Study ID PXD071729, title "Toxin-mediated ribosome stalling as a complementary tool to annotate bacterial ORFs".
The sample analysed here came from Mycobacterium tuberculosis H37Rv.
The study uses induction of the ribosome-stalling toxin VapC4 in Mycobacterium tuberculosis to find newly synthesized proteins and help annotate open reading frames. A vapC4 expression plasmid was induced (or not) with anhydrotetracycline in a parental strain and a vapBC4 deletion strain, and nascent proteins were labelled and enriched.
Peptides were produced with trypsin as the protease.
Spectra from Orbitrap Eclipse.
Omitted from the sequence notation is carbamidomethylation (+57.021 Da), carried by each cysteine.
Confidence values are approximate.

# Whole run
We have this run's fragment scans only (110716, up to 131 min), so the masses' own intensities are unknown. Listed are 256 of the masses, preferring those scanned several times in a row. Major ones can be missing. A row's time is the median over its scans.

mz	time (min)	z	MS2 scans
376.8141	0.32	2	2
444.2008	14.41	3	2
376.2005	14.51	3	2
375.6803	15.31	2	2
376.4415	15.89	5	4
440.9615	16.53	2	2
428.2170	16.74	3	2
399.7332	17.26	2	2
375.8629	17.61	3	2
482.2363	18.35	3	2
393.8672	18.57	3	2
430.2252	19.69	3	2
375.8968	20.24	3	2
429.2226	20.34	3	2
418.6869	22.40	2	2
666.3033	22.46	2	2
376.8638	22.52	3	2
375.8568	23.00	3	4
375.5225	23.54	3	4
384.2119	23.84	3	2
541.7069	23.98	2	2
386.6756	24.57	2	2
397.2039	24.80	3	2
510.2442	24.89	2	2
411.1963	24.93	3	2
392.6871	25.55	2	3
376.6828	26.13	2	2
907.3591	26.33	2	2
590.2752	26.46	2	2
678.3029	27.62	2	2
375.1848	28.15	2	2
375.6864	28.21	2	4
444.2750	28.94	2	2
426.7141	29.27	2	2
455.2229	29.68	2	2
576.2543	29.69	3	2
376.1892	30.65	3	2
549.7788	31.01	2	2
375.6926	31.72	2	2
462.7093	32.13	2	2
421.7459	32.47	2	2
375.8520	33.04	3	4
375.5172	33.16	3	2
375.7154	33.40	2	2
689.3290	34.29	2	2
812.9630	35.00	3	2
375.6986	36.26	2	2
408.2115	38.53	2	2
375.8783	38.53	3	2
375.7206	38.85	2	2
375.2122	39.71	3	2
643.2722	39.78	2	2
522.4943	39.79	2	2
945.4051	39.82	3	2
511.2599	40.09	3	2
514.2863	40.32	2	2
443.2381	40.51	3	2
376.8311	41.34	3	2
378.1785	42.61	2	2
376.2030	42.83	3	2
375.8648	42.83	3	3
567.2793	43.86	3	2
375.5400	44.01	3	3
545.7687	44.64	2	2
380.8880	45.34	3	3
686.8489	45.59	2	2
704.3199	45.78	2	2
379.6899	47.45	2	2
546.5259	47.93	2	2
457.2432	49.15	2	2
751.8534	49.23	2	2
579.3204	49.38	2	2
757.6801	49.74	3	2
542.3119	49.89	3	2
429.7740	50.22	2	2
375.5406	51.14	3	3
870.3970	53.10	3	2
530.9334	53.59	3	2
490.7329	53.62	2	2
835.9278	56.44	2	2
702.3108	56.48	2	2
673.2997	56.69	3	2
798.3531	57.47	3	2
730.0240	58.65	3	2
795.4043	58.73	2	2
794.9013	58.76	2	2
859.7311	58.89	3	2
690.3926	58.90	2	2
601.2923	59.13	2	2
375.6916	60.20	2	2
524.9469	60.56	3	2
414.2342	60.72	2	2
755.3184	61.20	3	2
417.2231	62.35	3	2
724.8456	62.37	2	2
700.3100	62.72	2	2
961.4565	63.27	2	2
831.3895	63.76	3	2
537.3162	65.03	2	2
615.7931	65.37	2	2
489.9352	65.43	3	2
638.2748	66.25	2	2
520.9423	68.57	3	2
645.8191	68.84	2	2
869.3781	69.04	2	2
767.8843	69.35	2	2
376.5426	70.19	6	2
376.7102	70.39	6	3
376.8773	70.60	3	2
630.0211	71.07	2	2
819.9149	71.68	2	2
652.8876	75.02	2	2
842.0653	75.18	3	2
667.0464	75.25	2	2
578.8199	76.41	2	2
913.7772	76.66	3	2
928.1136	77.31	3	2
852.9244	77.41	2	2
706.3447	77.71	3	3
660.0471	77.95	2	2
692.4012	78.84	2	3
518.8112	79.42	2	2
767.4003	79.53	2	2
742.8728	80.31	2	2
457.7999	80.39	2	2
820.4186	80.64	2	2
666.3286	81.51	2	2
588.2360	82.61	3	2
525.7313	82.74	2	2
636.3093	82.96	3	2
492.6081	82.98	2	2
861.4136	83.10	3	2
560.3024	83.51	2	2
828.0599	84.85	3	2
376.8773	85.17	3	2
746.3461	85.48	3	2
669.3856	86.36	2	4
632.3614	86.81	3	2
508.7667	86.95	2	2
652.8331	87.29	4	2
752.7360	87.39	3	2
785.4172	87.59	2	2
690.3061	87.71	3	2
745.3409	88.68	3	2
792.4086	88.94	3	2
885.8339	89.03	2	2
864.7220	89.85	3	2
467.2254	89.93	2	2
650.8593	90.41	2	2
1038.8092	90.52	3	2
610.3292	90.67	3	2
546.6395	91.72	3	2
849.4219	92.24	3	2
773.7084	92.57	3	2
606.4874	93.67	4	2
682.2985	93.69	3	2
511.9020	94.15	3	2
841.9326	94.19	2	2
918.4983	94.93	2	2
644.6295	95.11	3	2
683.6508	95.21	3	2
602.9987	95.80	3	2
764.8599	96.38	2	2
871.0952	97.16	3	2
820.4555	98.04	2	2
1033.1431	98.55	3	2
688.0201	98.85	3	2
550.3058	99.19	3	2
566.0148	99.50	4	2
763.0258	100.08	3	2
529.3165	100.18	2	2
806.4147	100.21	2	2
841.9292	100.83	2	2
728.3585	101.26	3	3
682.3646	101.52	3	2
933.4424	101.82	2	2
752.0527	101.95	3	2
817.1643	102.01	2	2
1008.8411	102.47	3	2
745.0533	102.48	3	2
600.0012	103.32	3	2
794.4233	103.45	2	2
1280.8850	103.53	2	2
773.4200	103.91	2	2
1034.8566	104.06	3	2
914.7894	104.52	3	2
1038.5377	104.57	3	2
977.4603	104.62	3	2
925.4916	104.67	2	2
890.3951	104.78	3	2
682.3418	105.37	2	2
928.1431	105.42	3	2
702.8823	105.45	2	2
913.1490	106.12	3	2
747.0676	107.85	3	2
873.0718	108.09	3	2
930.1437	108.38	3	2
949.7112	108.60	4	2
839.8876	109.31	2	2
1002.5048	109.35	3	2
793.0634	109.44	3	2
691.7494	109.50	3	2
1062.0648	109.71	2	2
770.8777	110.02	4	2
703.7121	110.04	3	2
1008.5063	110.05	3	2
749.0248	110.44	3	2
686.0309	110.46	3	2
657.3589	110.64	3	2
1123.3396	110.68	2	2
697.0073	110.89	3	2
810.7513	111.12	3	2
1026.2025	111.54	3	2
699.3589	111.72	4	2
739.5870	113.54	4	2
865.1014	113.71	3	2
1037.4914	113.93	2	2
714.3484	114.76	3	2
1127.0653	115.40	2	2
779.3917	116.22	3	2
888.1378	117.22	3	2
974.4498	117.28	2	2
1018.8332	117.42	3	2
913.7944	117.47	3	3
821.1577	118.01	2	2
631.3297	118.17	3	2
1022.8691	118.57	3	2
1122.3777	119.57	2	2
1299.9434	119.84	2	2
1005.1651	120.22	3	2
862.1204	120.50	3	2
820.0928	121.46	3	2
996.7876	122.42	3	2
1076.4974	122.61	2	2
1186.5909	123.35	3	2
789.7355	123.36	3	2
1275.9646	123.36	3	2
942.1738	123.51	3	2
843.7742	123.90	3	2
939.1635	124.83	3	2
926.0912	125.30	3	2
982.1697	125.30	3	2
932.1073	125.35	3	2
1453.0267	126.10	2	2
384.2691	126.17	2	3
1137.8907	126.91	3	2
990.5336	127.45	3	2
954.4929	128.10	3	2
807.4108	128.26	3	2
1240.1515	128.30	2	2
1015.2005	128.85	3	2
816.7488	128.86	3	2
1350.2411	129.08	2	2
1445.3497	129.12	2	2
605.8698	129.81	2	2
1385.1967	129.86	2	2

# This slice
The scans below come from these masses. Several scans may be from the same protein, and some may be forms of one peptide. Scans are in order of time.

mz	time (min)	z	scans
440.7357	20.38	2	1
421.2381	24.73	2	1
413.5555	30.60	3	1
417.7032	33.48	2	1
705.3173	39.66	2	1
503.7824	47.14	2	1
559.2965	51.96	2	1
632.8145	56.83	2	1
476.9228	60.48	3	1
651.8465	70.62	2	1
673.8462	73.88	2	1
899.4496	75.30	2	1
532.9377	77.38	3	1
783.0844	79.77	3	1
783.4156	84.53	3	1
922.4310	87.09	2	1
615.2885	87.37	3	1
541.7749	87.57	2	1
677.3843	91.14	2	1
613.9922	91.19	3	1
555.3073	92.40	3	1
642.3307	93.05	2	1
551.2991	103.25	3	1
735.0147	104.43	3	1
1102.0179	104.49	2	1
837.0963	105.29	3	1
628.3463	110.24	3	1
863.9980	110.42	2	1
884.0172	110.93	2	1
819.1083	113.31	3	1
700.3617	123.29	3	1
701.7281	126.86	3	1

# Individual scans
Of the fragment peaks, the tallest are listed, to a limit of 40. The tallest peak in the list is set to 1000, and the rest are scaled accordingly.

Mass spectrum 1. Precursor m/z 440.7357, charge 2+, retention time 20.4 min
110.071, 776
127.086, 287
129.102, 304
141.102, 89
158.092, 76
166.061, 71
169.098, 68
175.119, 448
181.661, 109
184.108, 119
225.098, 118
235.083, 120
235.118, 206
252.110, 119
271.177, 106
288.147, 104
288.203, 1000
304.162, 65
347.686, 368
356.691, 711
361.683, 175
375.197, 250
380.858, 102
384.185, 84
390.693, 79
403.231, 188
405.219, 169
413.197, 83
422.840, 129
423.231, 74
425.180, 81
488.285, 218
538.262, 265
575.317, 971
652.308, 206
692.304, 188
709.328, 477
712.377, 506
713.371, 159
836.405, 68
First choice: APHSAEIR (confidence 99%)
Fragment ions:
immonium H: 110.071
a2+: 141.102
y1-NH3+: 158.092
b2+: 169.098
y1+: 175.119
internal HS: 225.098
internal PH: 235.118
y2-NH3+: 271.177
b3-H2O+: 288.147
y2+: 288.203
y6-H2O++: 347.686
y6++: 356.691
y7++: 405.219
internal HSAE: 425.180
y4+: 488.285
y5+: 575.317
y6+: 712.377

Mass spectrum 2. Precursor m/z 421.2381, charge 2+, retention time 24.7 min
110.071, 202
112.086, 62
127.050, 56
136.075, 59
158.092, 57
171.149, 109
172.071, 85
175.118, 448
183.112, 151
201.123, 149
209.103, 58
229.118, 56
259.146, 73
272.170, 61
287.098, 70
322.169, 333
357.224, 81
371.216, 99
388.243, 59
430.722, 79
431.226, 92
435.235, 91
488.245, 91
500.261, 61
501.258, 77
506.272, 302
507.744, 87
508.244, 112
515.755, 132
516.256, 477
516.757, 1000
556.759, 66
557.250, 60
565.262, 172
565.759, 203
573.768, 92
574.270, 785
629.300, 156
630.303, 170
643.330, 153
First choice: VVHAYPR (confidence 99%)
Fragment ions:
immonium H: 110.071
immonium R-NH3: 112.086
immonium Y: 136.075
y1-NH3+: 158.092
a2+: 171.149
y1+: 175.118
y2+: 272.170
y5++: 322.169
y3+: 435.235
y4+: 506.272
y5+: 643.330

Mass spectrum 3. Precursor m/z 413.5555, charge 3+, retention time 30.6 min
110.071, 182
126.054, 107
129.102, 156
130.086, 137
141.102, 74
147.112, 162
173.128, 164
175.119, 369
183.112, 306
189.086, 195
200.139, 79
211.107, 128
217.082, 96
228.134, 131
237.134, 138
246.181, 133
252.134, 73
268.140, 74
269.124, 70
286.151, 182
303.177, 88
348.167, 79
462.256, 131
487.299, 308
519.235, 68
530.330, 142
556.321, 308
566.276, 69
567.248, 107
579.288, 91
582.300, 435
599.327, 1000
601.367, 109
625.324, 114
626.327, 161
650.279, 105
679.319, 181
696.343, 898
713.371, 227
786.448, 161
First choice: SEVHGQAGGGLVK (confidence 99%)
Fragment ions:
immonium H: 110.071
y1-H2O+: 129.102
y1-NH3+: 130.086
y1+: 147.112
a2+: 189.086
b2+: 217.082
y2+: 246.181
y10++: 462.256
y6+: 530.330
y7+: 601.367
y9+: 786.448

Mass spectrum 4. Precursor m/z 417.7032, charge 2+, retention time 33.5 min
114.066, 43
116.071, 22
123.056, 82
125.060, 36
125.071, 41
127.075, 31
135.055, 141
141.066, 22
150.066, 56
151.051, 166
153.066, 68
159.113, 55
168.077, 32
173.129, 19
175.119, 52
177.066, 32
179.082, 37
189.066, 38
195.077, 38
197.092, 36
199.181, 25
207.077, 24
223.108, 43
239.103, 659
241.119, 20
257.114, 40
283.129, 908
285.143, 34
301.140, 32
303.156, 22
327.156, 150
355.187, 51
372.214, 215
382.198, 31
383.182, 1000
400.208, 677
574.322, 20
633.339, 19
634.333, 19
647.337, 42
First choice: ASEWVDK (confidence 60%)
Fragment ions:
b2-H2O+: 141.066

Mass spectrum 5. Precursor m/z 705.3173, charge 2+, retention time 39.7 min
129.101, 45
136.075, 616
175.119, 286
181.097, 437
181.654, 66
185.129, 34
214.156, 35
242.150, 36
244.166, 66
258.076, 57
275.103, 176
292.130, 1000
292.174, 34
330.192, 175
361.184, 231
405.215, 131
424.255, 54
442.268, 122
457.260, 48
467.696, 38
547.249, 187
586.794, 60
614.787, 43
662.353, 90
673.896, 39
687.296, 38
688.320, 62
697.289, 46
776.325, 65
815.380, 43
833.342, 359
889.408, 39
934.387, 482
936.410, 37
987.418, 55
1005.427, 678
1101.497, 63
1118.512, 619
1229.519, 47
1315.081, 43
First choice: YQIATGNDADADR (confidence 99%)
Fragment ions:
immonium Y: 136.075
y1+: 175.119
internal IA: 185.129
internal QI-CO: 214.156
internal QI: 242.150
b2-NH3+: 275.103
b2+: 292.130
y3+: 361.184
b3+: 405.215
y9++: 467.696
y5+: 547.249
y12-H2O++: 614.787
y7+: 776.325
y8+: 833.342
y9+: 934.387
y10-H2O+: 987.418
y10+: 1005.427
y11-NH3+: 1101.497
y11+: 1118.512

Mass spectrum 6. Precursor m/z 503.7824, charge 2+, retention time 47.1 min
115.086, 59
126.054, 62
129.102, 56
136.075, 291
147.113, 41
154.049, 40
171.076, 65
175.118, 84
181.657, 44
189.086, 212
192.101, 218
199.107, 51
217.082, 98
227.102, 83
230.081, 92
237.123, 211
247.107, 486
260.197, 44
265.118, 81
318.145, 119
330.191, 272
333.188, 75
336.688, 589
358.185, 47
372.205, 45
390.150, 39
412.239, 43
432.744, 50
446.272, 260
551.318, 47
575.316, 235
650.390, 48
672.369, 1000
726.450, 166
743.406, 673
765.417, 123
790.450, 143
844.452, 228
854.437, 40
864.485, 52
First choice: AAVDVFKEK (confidence 90%)
Fragment ions:
a2+: 115.086
y1-H2O+: 129.102
y1+: 147.113
y7++: 432.744
y4+: 551.318
y5+: 650.390
y6+: 765.417
y7+: 864.485
Likely also present: YTAPEISAR (2+), giving y1+ 175.118, b2+ 265.118, y3+ 333.188, y4+ 446.272, y5+ 575.316, y6+ 672.369, y7+ 743.406, y8+ 844.452

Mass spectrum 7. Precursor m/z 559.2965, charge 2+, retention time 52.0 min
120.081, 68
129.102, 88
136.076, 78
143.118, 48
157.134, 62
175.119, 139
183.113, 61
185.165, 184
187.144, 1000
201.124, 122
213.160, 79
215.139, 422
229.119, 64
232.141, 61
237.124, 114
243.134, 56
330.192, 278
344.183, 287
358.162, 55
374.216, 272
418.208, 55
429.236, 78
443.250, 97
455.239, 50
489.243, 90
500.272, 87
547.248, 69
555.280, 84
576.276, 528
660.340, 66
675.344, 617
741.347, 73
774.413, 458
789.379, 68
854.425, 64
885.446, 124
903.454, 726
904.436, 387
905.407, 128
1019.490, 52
First choice: TLEVVSDAAGR (confidence 99%)
Fragment ions:
y1+: 175.119
a2+: 187.144
internal EV-CO: 201.124
b2+: 215.139
internal EV: 229.119
y2+: 232.141
internal LE: 243.134
b3+: 344.183
y4+: 374.216
b4+: 443.250
y5+: 489.243
y6+: 576.276
y7+: 675.344
y8+: 774.413
y9-H2O+: 885.446
y9+: 903.454

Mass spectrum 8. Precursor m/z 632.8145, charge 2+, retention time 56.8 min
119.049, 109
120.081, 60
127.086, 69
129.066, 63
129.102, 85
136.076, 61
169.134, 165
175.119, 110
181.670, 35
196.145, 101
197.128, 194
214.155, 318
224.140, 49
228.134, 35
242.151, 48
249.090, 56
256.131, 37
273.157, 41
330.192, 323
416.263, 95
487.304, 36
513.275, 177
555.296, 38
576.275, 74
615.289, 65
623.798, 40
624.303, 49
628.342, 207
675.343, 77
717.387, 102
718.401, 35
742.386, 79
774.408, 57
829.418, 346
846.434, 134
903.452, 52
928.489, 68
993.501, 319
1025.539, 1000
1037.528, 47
Relative to scan 7, this peptide measures about 147.04 Da heavier. The peaks in common include that scan's y1+, y6+, y7+, y8+ and y9+.
First choice: M(ox)TLEVVSDAAGR (confidence 90%)
Fragment ions:
y1+: 175.119
b2+: 249.090
y6+: 576.275
precursor-NH3++: 624.303
y7+: 675.343
y8+: 774.408
y9+: 903.452

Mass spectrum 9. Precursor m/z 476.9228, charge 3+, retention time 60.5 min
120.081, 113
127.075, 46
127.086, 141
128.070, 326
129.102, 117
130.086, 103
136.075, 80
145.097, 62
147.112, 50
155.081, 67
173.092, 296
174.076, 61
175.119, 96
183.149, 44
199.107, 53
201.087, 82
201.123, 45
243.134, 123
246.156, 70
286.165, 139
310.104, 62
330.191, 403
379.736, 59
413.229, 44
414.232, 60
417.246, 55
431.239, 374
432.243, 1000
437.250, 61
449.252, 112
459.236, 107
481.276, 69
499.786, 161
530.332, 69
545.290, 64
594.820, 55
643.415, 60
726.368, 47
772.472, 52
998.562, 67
First choice: AEVMPEDKLAAVR (confidence 90%)
Fragment ions:
a2+: 173.092
y1+: 175.119
b2+: 201.087
y9++: 499.786
y7+: 772.472
y9+: 998.562

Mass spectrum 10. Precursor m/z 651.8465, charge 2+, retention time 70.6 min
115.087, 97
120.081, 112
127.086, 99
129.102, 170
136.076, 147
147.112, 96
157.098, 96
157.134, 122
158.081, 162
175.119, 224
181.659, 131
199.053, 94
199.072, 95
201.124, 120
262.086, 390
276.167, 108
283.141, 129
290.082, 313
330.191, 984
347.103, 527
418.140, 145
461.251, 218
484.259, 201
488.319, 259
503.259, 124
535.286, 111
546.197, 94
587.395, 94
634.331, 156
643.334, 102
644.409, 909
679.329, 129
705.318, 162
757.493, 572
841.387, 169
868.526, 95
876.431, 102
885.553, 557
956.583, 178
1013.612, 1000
First choice: CEGAQLGVLVTR (confidence 99%)
Fragment ions:
internal GV-CO: 129.102
internal GV: 157.098
y1+: 175.119
internal VT: 201.124
a2+: 262.086
y2+: 276.167
b2+: 290.082
b3+: 347.103
b4+: 418.140
y4+: 488.319
b5+: 546.197
precursor-NH3++: 643.334
y6+: 644.409
y7+: 757.493
y8-NH3+: 868.526
y8+: 885.553
y9+: 956.583
y10+: 1013.612

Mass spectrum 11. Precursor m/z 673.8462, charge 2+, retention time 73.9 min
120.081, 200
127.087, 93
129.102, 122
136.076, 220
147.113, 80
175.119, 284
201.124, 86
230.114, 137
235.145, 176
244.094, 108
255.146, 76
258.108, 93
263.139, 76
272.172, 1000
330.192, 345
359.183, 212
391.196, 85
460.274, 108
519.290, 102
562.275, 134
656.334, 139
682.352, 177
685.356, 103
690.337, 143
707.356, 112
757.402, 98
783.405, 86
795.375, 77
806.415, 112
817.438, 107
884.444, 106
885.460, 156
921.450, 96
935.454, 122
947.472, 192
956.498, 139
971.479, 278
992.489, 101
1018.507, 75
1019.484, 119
First choice: YVQAGAAWIDPR (confidence 99%)
Fragment ions:
immonium Y: 136.076
y1+: 175.119
a2+: 235.145
y2-NH3+: 255.146
b2+: 263.139
y2+: 272.172
b3+: 391.196
y6+: 757.402
y8+: 885.460
y9+: 956.498

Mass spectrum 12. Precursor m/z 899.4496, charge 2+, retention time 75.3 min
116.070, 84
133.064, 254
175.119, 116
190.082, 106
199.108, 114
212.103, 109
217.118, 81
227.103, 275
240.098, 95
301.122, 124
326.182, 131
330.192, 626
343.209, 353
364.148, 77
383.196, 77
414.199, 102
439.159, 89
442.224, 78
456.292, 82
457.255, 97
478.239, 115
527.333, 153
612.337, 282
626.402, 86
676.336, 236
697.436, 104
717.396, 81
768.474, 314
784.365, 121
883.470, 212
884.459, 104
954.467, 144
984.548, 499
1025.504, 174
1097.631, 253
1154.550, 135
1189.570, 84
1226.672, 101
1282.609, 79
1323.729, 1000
First choice: not identified
A peptide near this m/z would explain some peaks: HYSLGPEVAAEQQVATP (2+), giving y1+ 116.070, y2+ 217.118, b7+ 784.365, b9+ 954.467, b10+ 1025.504, b11+ 1154.550, b12+ 1282.609

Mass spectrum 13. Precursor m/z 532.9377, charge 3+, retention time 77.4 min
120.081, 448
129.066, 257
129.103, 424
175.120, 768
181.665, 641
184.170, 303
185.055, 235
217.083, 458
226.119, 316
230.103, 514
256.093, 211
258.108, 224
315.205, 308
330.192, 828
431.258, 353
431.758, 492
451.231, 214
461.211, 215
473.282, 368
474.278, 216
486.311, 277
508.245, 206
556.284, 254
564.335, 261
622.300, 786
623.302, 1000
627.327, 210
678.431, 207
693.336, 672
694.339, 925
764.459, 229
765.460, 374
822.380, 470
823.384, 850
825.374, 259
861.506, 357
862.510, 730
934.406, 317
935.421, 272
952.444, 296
First choice: not identified

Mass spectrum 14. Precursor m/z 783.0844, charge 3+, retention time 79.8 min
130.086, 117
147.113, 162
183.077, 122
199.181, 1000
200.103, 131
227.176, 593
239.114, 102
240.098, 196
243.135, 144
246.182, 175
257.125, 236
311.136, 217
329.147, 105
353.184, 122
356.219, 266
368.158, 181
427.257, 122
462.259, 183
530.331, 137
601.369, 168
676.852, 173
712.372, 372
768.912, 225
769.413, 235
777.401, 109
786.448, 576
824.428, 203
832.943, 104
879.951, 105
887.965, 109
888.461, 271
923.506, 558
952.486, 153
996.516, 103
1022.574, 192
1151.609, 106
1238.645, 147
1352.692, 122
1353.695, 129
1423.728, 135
Compared with scan 3, this peptide measures about 1108.59 Da heavier. Shared peaks include that scan's y1+, y2+, y6+, y7+, y9+ and y10++.
First choice: LLEAQQQLANSEVHGQAGGGLVK (confidence 99%)
Fragment ions:
y1-NH3+: 130.086
y1+: 147.113
a2+: 199.181
internal AQ: 200.103
b2+: 227.176
internal LE: 243.135
y2+: 246.182
internal QQ: 257.125
internal EAQ-H2O: 311.136
internal EAQ: 329.147
b3+: 356.219
b4+: 427.257
y10++: 462.259
y6+: 530.331
y7+: 601.369
y14++: 676.852
y15++: 712.372
y16++: 768.912
y9-NH3+: 769.413
precursor-NH3+++: 777.401
y9+: 786.448
y17-NH3++: 824.428
y17++: 832.943
y18-H2O++: 887.965
y18-NH3++: 888.461
y10+: 923.506
y19-NH3++: 952.486
y20++: 996.516
y11+: 1022.574
y12+: 1151.609
y13+: 1238.645
y14+: 1352.692
y14+ iso1: 1353.695
y15+: 1423.728

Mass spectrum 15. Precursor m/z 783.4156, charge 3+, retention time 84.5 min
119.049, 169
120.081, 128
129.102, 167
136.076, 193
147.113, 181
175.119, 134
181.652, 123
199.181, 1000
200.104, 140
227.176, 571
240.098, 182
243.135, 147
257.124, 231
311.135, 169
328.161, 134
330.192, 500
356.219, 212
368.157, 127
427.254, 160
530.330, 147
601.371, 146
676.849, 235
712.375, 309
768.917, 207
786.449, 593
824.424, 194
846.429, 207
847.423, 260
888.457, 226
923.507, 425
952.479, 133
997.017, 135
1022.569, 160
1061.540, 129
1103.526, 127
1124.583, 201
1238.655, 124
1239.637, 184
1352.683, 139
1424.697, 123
First choice: LLEAQQQ(deam)LANSEVHGQAGGGLVK (confidence 30%); alternatively LLEAQQQLANSEVHGQAGGGLVK picked at isotope +1 (confidence 25%); alternatively LLEAQQ(deam)QLANSEVHGQAGGGLVK (confidence 25%); alternatively LLEAQ(deam)QQLANSEVHGQAGGGLVK (confidence 20%)
Fragment ions for the first candidate:
y1-H2O+: 129.102
y1+: 147.113
a2+: 199.181
internal AQ: 200.104
b2+: 227.176
internal LE: 243.135
internal QQ: 257.124
internal AQQ: 328.161
b3+: 356.219
b4+: 427.254
y6+: 530.330
y7+: 601.371
y14++: 676.849
y15++: 712.375
y16++: 768.917
y9+: 786.449
y17-H2O++: 824.424
y18-H2O++: 888.457
y10+: 923.507
y19-H2O++: 952.479
y20++: 997.017
y11+: 1022.569
y21++: 1061.540
y13+: 1238.655
y14+: 1352.683

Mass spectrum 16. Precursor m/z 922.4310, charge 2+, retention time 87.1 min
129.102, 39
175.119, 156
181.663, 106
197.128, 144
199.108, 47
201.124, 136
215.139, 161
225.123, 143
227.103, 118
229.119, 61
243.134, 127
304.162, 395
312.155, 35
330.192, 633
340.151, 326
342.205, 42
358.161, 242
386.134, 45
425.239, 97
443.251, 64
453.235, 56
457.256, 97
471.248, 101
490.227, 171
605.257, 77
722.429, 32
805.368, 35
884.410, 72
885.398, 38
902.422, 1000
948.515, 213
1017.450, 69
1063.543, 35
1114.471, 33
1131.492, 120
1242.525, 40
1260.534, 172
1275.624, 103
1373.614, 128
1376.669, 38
First choice: EIDILENDPSLDADER (confidence 99%)
Fragment ions:
y1+: 175.119
internal SL: 201.124
a2+: 215.139
b2-H2O+: 225.123
internal ID: 229.119
b2+: 243.134
y2+: 304.162
b3-H2O+: 340.151
internal IDI: 342.205
b3+: 358.161
a4+: 443.251
b4-H2O+: 453.235
b4+: 471.248
y4+: 490.227
y5+: 605.257
y7+: 805.368
y8-H2O+: 884.410
y8-NH3+: 885.398
y8+: 902.422
y9+: 1017.450
y10-NH3+: 1114.471
y10+: 1131.492
y11-H2O+: 1242.525
y11+: 1260.534
y12+: 1373.614

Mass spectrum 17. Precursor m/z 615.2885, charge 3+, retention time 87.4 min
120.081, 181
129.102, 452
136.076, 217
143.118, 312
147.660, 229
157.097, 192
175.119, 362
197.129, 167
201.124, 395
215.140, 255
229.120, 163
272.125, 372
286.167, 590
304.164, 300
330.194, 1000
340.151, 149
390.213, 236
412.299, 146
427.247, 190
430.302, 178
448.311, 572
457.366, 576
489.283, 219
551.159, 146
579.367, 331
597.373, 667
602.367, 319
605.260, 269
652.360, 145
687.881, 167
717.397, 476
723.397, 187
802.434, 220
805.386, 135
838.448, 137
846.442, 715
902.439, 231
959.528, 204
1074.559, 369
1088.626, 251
The same neutral mass as scan 16, at another charge and at about the same time. The peaks in common include that scan's y1+, y2+, y5+ and y8+.
First choice: EIDILENDPSLDADER (confidence 90%)
Fragment ions:
y1+: 175.119
a2+: 215.140
y2+: 304.164
b3-H2O+: 340.151
y5+: 605.260
y8+: 902.439

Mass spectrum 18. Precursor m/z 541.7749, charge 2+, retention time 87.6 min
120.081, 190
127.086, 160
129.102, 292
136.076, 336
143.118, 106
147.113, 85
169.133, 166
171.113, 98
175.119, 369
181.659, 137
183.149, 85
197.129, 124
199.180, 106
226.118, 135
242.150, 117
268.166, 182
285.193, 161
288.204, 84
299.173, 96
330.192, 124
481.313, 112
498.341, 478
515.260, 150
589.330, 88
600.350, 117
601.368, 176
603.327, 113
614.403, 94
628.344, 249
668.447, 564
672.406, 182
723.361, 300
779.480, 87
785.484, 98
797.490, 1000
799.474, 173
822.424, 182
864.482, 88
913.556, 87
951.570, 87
First choice: unassigned

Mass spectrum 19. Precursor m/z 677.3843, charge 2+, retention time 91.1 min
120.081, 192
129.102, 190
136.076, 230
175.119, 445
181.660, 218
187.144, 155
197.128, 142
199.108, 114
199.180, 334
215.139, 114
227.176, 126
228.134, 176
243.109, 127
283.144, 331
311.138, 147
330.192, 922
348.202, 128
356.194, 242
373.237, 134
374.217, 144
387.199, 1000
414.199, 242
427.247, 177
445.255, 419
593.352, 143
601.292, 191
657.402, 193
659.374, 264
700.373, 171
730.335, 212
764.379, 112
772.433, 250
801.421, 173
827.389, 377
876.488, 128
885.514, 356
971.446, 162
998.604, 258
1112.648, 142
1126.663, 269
First choice: unidentified
A peptide near this m/z would explain some peaks: VQQIIDAAVALGR (2+), giving y1+ 175.119, b2+ 228.134, b3+ 356.194, y7+ 657.402, y8+ 772.433, y9+ 885.514, y10+ 998.604, y11+ 1126.663

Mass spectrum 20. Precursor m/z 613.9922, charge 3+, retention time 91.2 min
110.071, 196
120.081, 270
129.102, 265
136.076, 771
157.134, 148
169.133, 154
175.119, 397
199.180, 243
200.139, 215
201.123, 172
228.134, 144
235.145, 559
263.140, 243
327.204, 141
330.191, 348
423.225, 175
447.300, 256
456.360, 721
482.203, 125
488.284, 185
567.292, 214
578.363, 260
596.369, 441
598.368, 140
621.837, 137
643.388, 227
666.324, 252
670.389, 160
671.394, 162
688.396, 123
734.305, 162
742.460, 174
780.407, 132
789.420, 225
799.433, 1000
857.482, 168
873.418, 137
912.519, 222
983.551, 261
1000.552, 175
First choice: VYLASADHAIPVDEIAR (confidence 90%)
Fragment ions:
immonium H: 110.071
immonium Y: 136.076
y1+: 175.119
a2+: 235.145
b2+: 263.140
y4+: 488.284
y15-H2O++: 780.407
y15++: 789.420
y7+: 799.433
y8+: 912.519
y9+: 983.551

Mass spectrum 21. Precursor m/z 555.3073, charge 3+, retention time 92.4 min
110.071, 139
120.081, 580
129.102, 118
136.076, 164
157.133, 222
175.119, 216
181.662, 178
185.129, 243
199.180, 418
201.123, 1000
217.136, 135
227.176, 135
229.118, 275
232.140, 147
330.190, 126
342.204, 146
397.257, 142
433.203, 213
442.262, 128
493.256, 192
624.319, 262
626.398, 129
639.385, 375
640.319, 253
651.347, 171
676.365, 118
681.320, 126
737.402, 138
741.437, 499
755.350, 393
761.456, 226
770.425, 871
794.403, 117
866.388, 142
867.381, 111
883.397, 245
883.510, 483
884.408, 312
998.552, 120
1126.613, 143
First choice: LAQPQGAWAPFRPPK (confidence 90%)
Fragment ions:
immonium F: 120.081
y1-H2O+: 129.102
a2+: 157.133
b2+: 185.129
y12++: 676.365
y6+: 741.437
y8+: 998.552
y10+: 1126.613

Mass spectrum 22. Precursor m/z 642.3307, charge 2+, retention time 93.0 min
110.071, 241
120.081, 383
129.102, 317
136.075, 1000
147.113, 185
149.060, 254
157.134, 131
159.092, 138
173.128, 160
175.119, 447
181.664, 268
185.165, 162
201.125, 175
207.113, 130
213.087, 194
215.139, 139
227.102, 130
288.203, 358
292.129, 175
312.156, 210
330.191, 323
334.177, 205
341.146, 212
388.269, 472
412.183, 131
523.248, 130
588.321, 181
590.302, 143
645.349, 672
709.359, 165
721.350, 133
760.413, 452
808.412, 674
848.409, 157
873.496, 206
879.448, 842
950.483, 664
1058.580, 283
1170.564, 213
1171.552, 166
First choice: LGYAAYGWGLGR (confidence 99%)
Fragment ions:
immonium Y: 136.075
immonium W: 159.092
y1+: 175.119
internal GYA: 292.129
b3+: 334.177
y5+: 588.321
y6+: 645.349
y7+: 808.412
y8+: 879.448
y9+: 950.483
y11+: 1170.564

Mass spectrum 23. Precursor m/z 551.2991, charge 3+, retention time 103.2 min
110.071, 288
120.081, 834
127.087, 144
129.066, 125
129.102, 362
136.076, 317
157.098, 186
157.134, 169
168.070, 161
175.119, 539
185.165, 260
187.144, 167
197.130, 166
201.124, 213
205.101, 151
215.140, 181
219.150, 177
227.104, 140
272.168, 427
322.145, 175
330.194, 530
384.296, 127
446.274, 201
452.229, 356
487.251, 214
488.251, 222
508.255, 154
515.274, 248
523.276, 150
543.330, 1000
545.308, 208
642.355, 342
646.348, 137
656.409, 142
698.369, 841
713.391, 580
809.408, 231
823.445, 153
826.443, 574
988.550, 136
First choice: KADLDVALQFVNYR (confidence 90%)
Fragment ions:
immonium F: 120.081
immonium Y: 136.076
y1+: 175.119
y3+: 452.229
b6+: 642.355
y5+: 698.369
b7+: 713.391
y6-NH3+: 809.408

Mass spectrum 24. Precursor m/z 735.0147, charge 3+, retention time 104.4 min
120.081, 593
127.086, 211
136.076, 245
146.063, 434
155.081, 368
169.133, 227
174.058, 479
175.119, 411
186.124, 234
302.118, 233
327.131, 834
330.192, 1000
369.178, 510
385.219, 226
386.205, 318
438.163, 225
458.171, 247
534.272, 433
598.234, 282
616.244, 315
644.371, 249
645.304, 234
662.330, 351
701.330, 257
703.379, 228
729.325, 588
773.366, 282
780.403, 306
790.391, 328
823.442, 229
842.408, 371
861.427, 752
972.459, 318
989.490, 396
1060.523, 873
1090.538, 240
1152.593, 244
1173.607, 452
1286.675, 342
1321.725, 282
First choice: (ac)-MQPGGDMSALLAQAQQMQQK (confidence 99%)
Fragment ions:
internal PG-CO: 127.086
a1+: 146.063
internal PG: 155.081
b1+: 174.058
b2+: 302.118
internal PGGD: 327.131
y3-H2O+: 385.219
y3-NH3+: 386.205
internal PGGDM: 458.171
y4+: 534.272
y5-NH3+: 645.304
y5+: 662.330
y6-NH3+: 773.366
y6+: 790.391
y7+: 861.427
y8-NH3+: 972.459
y8+: 989.490
y9+: 1060.523
y10+: 1173.607

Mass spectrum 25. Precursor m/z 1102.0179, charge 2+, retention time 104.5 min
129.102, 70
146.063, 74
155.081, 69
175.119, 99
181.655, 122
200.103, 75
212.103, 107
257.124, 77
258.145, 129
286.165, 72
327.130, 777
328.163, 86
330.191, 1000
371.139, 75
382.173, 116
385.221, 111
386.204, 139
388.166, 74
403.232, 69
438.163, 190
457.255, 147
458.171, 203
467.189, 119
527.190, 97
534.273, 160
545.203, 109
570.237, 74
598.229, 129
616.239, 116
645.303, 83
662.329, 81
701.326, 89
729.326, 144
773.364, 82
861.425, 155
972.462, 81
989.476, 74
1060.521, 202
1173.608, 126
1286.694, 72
The same neutral mass as scan 24, in a different charge state and at about the same time. Shared peaks include that scan's y4+, y5+, y7+, y8+, y9+ and y10+.
First choice: (ac)-MQPGGDMSALLAQAQQMQQK (confidence 90%)
Fragment ions:
y1-H2O+: 129.102
a1+: 146.063
internal PGG: 212.103
y2-NH3+: 258.145
internal PGGD: 327.130
internal QAQ: 328.163
y3-H2O+: 385.221
y3-NH3+: 386.204
internal QQM: 388.166
y3+: 403.232
internal PGGDM: 458.171
y4+: 534.273
internal PGGDMS: 545.203
y5-NH3+: 645.303
y5+: 662.329
y6-NH3+: 773.364
y7+: 861.425
y8-NH3+: 972.462
y8+: 989.476
y9+: 1060.521
y10+: 1173.608
y11+: 1286.694

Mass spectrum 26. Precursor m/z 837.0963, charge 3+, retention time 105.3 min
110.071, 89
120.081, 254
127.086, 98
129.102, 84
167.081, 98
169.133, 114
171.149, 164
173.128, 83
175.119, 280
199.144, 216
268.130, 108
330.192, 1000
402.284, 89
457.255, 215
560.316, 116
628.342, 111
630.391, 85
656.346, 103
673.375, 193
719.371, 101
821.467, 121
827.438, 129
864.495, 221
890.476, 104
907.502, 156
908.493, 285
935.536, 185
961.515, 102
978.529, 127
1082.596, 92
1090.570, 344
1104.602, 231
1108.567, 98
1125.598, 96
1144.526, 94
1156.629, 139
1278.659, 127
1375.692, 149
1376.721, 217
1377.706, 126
First choice: HELPLEMESEPLPVPTTAIYSR (confidence 60%)
Fragment ions:
immonium H: 110.071
y1+: 175.119
b6+: 719.371
y8-H2O+: 890.476
y8+: 908.493
y10+: 1104.602

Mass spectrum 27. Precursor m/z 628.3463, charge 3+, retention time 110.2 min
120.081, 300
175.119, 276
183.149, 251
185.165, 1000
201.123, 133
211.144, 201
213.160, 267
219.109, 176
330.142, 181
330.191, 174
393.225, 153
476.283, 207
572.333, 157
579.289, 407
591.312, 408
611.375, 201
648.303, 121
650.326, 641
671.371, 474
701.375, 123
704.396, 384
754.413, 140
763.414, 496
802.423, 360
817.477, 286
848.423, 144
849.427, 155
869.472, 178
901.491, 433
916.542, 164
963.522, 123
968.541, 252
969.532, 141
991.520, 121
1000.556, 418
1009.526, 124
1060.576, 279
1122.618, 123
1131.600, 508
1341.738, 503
First choice: VISGGQPIMVVTEHFLR (confidence 99%)
Fragment ions:
immonium F: 120.081
y1+: 175.119
internal PI-CO: 183.149
a2+: 185.165
internal IS: 201.123
internal PI: 211.144
b2+: 213.160
internal SGGQ: 330.142
y4+: 572.333
y11++: 671.371
y5+: 701.375
y6+: 802.423
y7+: 901.491
y8+: 1000.556
y9+: 1131.600
y11+: 1341.738
Likely also present: AGSTGGPLIAPSILAADFAR (3+), giving y3+ 393.225, y5+ 579.289, y6+ 650.326, b9+ 754.413, y7+ 763.414, y9+ 963.522, y10+ 1060.576, b13+ 1122.618

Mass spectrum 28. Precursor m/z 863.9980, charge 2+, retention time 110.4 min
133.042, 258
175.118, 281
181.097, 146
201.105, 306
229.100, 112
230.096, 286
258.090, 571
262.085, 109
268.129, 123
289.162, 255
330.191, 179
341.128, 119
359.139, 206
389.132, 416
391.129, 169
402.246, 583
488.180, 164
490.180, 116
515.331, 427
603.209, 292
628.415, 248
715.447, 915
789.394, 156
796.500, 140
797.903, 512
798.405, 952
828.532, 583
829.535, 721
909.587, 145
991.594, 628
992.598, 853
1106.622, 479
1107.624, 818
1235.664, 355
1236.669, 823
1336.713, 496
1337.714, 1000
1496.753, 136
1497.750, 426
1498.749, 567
First choice: AGVEYGQLLAVLPLQR (confidence 60%)
Fragment ions:
y1+: 175.118
y7+: 796.500
y8+: 909.587
Likely also present: MPCTEDYLSLILNR (2+), giving b2+ 229.100, y2+ 289.162, b3+ 389.132, y3+ 402.246, b4+ 490.180, y4+ 515.331, y5+ 628.415, y6+ 715.447, y7+ 828.532, y8+ 991.594, y9+ 1106.622, y10+ 1235.664, y11+ 1336.713

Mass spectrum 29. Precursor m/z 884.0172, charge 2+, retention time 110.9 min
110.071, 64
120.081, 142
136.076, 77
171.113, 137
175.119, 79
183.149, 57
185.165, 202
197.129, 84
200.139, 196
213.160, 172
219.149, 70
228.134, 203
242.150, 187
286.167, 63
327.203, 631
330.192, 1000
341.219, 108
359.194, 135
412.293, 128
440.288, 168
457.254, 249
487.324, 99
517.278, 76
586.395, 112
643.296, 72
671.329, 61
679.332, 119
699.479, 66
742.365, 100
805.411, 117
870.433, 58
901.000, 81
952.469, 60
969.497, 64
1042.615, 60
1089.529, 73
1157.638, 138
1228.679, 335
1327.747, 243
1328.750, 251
First choice: VLNIVADDEVIVQIVK (confidence 99%)
Fragment ions:
a2+: 185.165
b2+: 213.160
b3+: 327.203
internal LNI: 341.219
a4+: 412.293
b4+: 440.288
y4+: 487.324
y5+: 586.395
y6+: 699.479
b9-NH3+: 952.469
b9+: 969.497
y9+: 1042.615
y10+: 1157.638
y11+: 1228.679
y12+: 1327.747
y12+ iso1: 1328.750

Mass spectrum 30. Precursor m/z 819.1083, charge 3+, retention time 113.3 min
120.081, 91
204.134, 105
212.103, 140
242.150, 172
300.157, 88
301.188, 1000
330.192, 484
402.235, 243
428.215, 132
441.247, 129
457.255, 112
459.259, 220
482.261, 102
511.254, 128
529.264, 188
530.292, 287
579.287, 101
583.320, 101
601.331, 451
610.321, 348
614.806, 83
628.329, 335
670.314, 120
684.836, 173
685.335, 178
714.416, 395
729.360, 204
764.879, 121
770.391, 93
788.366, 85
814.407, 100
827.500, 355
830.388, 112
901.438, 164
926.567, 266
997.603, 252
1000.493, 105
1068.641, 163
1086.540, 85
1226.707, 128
First choice: ADIQTVCLGQAASAAAVLLAAGTPGK picked at isotope +1 (confidence 90%)
Fragment ions:
y2+: 204.134
internal IQ: 242.150
b3+: 300.157
y3+: 301.188
y4+: 402.235
b4+: 428.215
y5-H2O+: 441.247
y5+: 459.259
b5-H2O+: 511.254
b5+: 529.264
y6+: 530.292
y7-H2O+: 583.320
y7+: 601.331
b6-H2O+: 610.321
b6+: 628.329
y8+: 714.416
b7+: 788.366
y9+: 827.500
b8+: 901.438
y10+: 926.567
y11+: 997.603
y12+: 1068.641
b10+: 1086.540
y14+: 1226.707

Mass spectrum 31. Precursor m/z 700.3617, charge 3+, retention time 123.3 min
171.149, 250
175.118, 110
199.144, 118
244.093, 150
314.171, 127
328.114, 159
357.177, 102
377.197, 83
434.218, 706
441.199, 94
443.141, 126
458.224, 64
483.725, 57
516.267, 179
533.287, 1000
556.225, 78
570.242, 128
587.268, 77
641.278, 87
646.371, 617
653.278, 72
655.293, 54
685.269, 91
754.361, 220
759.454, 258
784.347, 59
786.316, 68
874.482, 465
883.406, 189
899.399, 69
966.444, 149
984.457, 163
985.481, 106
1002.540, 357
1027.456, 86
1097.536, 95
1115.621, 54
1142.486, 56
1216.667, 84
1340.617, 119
First choice: VVDPDDIETLQDLIVGAMR (confidence 99%)
Fragment ions:
a2+: 171.149
y1+: 175.118
b2+: 199.144
internal QD: 244.093
b3+: 314.171
internal DPD: 328.114
internal LQD: 357.177
y3+: 377.197
y4+: 434.218
internal PDDI: 441.199
internal DPDD: 443.141
internal TLQD: 458.224
y5+: 533.287
internal PDDIE: 570.242
b6+: 641.278
y6+: 646.371
b7+: 754.361
y7+: 759.454
y8+: 874.482
b8+: 883.406
b9-H2O+: 966.444
b9+: 984.457
y9+: 1002.540
b10+: 1097.536
y10+: 1115.621
y11+: 1216.667
b12+: 1340.617

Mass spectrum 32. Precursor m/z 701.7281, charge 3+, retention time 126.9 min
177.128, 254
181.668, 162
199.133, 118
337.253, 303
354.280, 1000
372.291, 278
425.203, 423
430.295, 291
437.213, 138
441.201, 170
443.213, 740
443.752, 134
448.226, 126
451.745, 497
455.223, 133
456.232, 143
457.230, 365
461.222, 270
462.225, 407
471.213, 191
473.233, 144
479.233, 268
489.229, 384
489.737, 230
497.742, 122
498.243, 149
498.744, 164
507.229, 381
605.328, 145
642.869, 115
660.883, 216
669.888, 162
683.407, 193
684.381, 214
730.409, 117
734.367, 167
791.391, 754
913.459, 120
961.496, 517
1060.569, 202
First choice: LSIPFTTGLLVGIGETLSER (confidence 90%)
Fragment ions:
y5+: 605.328
y6+: 734.367
y7+: 791.391
y9+: 961.496
y10+: 1060.569

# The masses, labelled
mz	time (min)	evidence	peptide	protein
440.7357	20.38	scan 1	APHSAEIR	ctpC
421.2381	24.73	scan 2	VVHAYPR	ctpC
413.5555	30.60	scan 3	SEVHGQAGGGLVK	Rv3716c
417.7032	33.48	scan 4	ASEWVDK (uncertain)	ctpC, if the peptide is right
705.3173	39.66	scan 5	YQIATGNDADADR	pgmA
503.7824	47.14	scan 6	AAVDVFKEK	Rv0566c
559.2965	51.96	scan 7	TLEVVSDAAGR	ctpC
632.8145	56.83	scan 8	M(ox)TLEVVSDAAGR	ctpC
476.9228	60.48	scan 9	AEVMPEDKLAAVR	ctpC
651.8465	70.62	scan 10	CEGAQLGVLVTR	Possible carboxylase (P71980)
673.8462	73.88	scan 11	YVQAGAAWIDPR	fbiC
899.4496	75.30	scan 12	unknown	-
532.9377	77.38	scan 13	unknown	-
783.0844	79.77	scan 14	LLEAQQQLANSEVHGQAGGGLVK	Rv3716c
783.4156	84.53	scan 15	LLEAQQQ(deam)LANSEVHGQAGGGLVK (modification uncertain)	Rv3716c
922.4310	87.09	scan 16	EIDILENDPSLDADER	espK
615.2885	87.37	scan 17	EIDILENDPSLDADER	espK
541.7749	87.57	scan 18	unknown	-
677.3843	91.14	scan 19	unknown	-
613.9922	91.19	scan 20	VYLASADHAIPVDEIAR	espK
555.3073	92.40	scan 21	LAQPQGAWAPFRPPK	Alpha/beta hydrolase (O05294)
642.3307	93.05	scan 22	LGYAAYGWGLGR	Alpha/beta hydrolase (O05294)
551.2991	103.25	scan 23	KADLDVALQFVNYR	Rv0566c
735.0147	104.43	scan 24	(ac)-MQPGGDMSALLAQAQQMQQK	Rv3716c
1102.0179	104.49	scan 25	(ac)-MQPGGDMSALLAQAQQMQQK	Rv3716c
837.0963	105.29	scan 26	HELPLEMESEPLPVPTTAIYSR (uncertain)	Alpha/beta hydrolase (O05294), if the peptide is right
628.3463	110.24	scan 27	VISGGQPIMVVTEHFLR	Rv2949c
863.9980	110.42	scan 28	AGVEYGQLLAVLPLQR (uncertain)	Alpha/beta hydrolase (O05294), if the peptide is right
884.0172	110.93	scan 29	VLNIVADDEVIVQIVK	Rv2949c
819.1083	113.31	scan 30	ADIQTVCLGQAASAAAVLLAAGTPGK picked at isotope +1	clpP2
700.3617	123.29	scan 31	VVDPDDIETLQDLIVGAMR	Rv3716c
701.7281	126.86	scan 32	LSIPFTTGLLVGIGETLSER	fbiC

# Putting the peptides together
- Scans 1, 2, 7, 8 and 9: 5 peptides of Manganese-exporting P-type ATPase (ctpC, P9WPT5). These scans cover residues 1-12, 42-48, 85-92 and 584-596 of its 718 residues. Scan 4 may belong here too.
- Scans 3, 14, 15, 24, 25 and 31: 4 peptides of Nucleoid-associated protein Rv3716c (Rv3716c, P9WNR9). These scans cover residues 1-43 and 61-79 of its 133 residues.
- Scans 6 and 23: 2 peptides of Nucleotide-binding protein Rv0566c (Rv0566c, P9WFK9). These scans cover residues 61-69 and 150-163 of its 163 residues.
- Scans 11 and 32: 2 peptides of FO synthase (fbiC, P9WP77). These scans cover residues 251-270 and 398-409 of its 856 residues.
- Scans 16, 17 and 20: 2 peptides of ESX-1 secretion-associated protein EspK (espK, P9WJC1). These scans cover residues 119-134 and 542-558 of its 729 residues.
- Scans 21 and 22: 2 peptides of Alpha/beta hydrolase (Rv1192, O05294). These scans cover residues 76-87 and 237-251 of its 275 residues. Scans 26 and 28 may belong here too.
- Scans 27 and 29: 2 peptides of Chorismate pyruvate-lyase (Rv2949c, P9WIC5). These scans cover residues 31-46 and 159-175 of its 199 residues.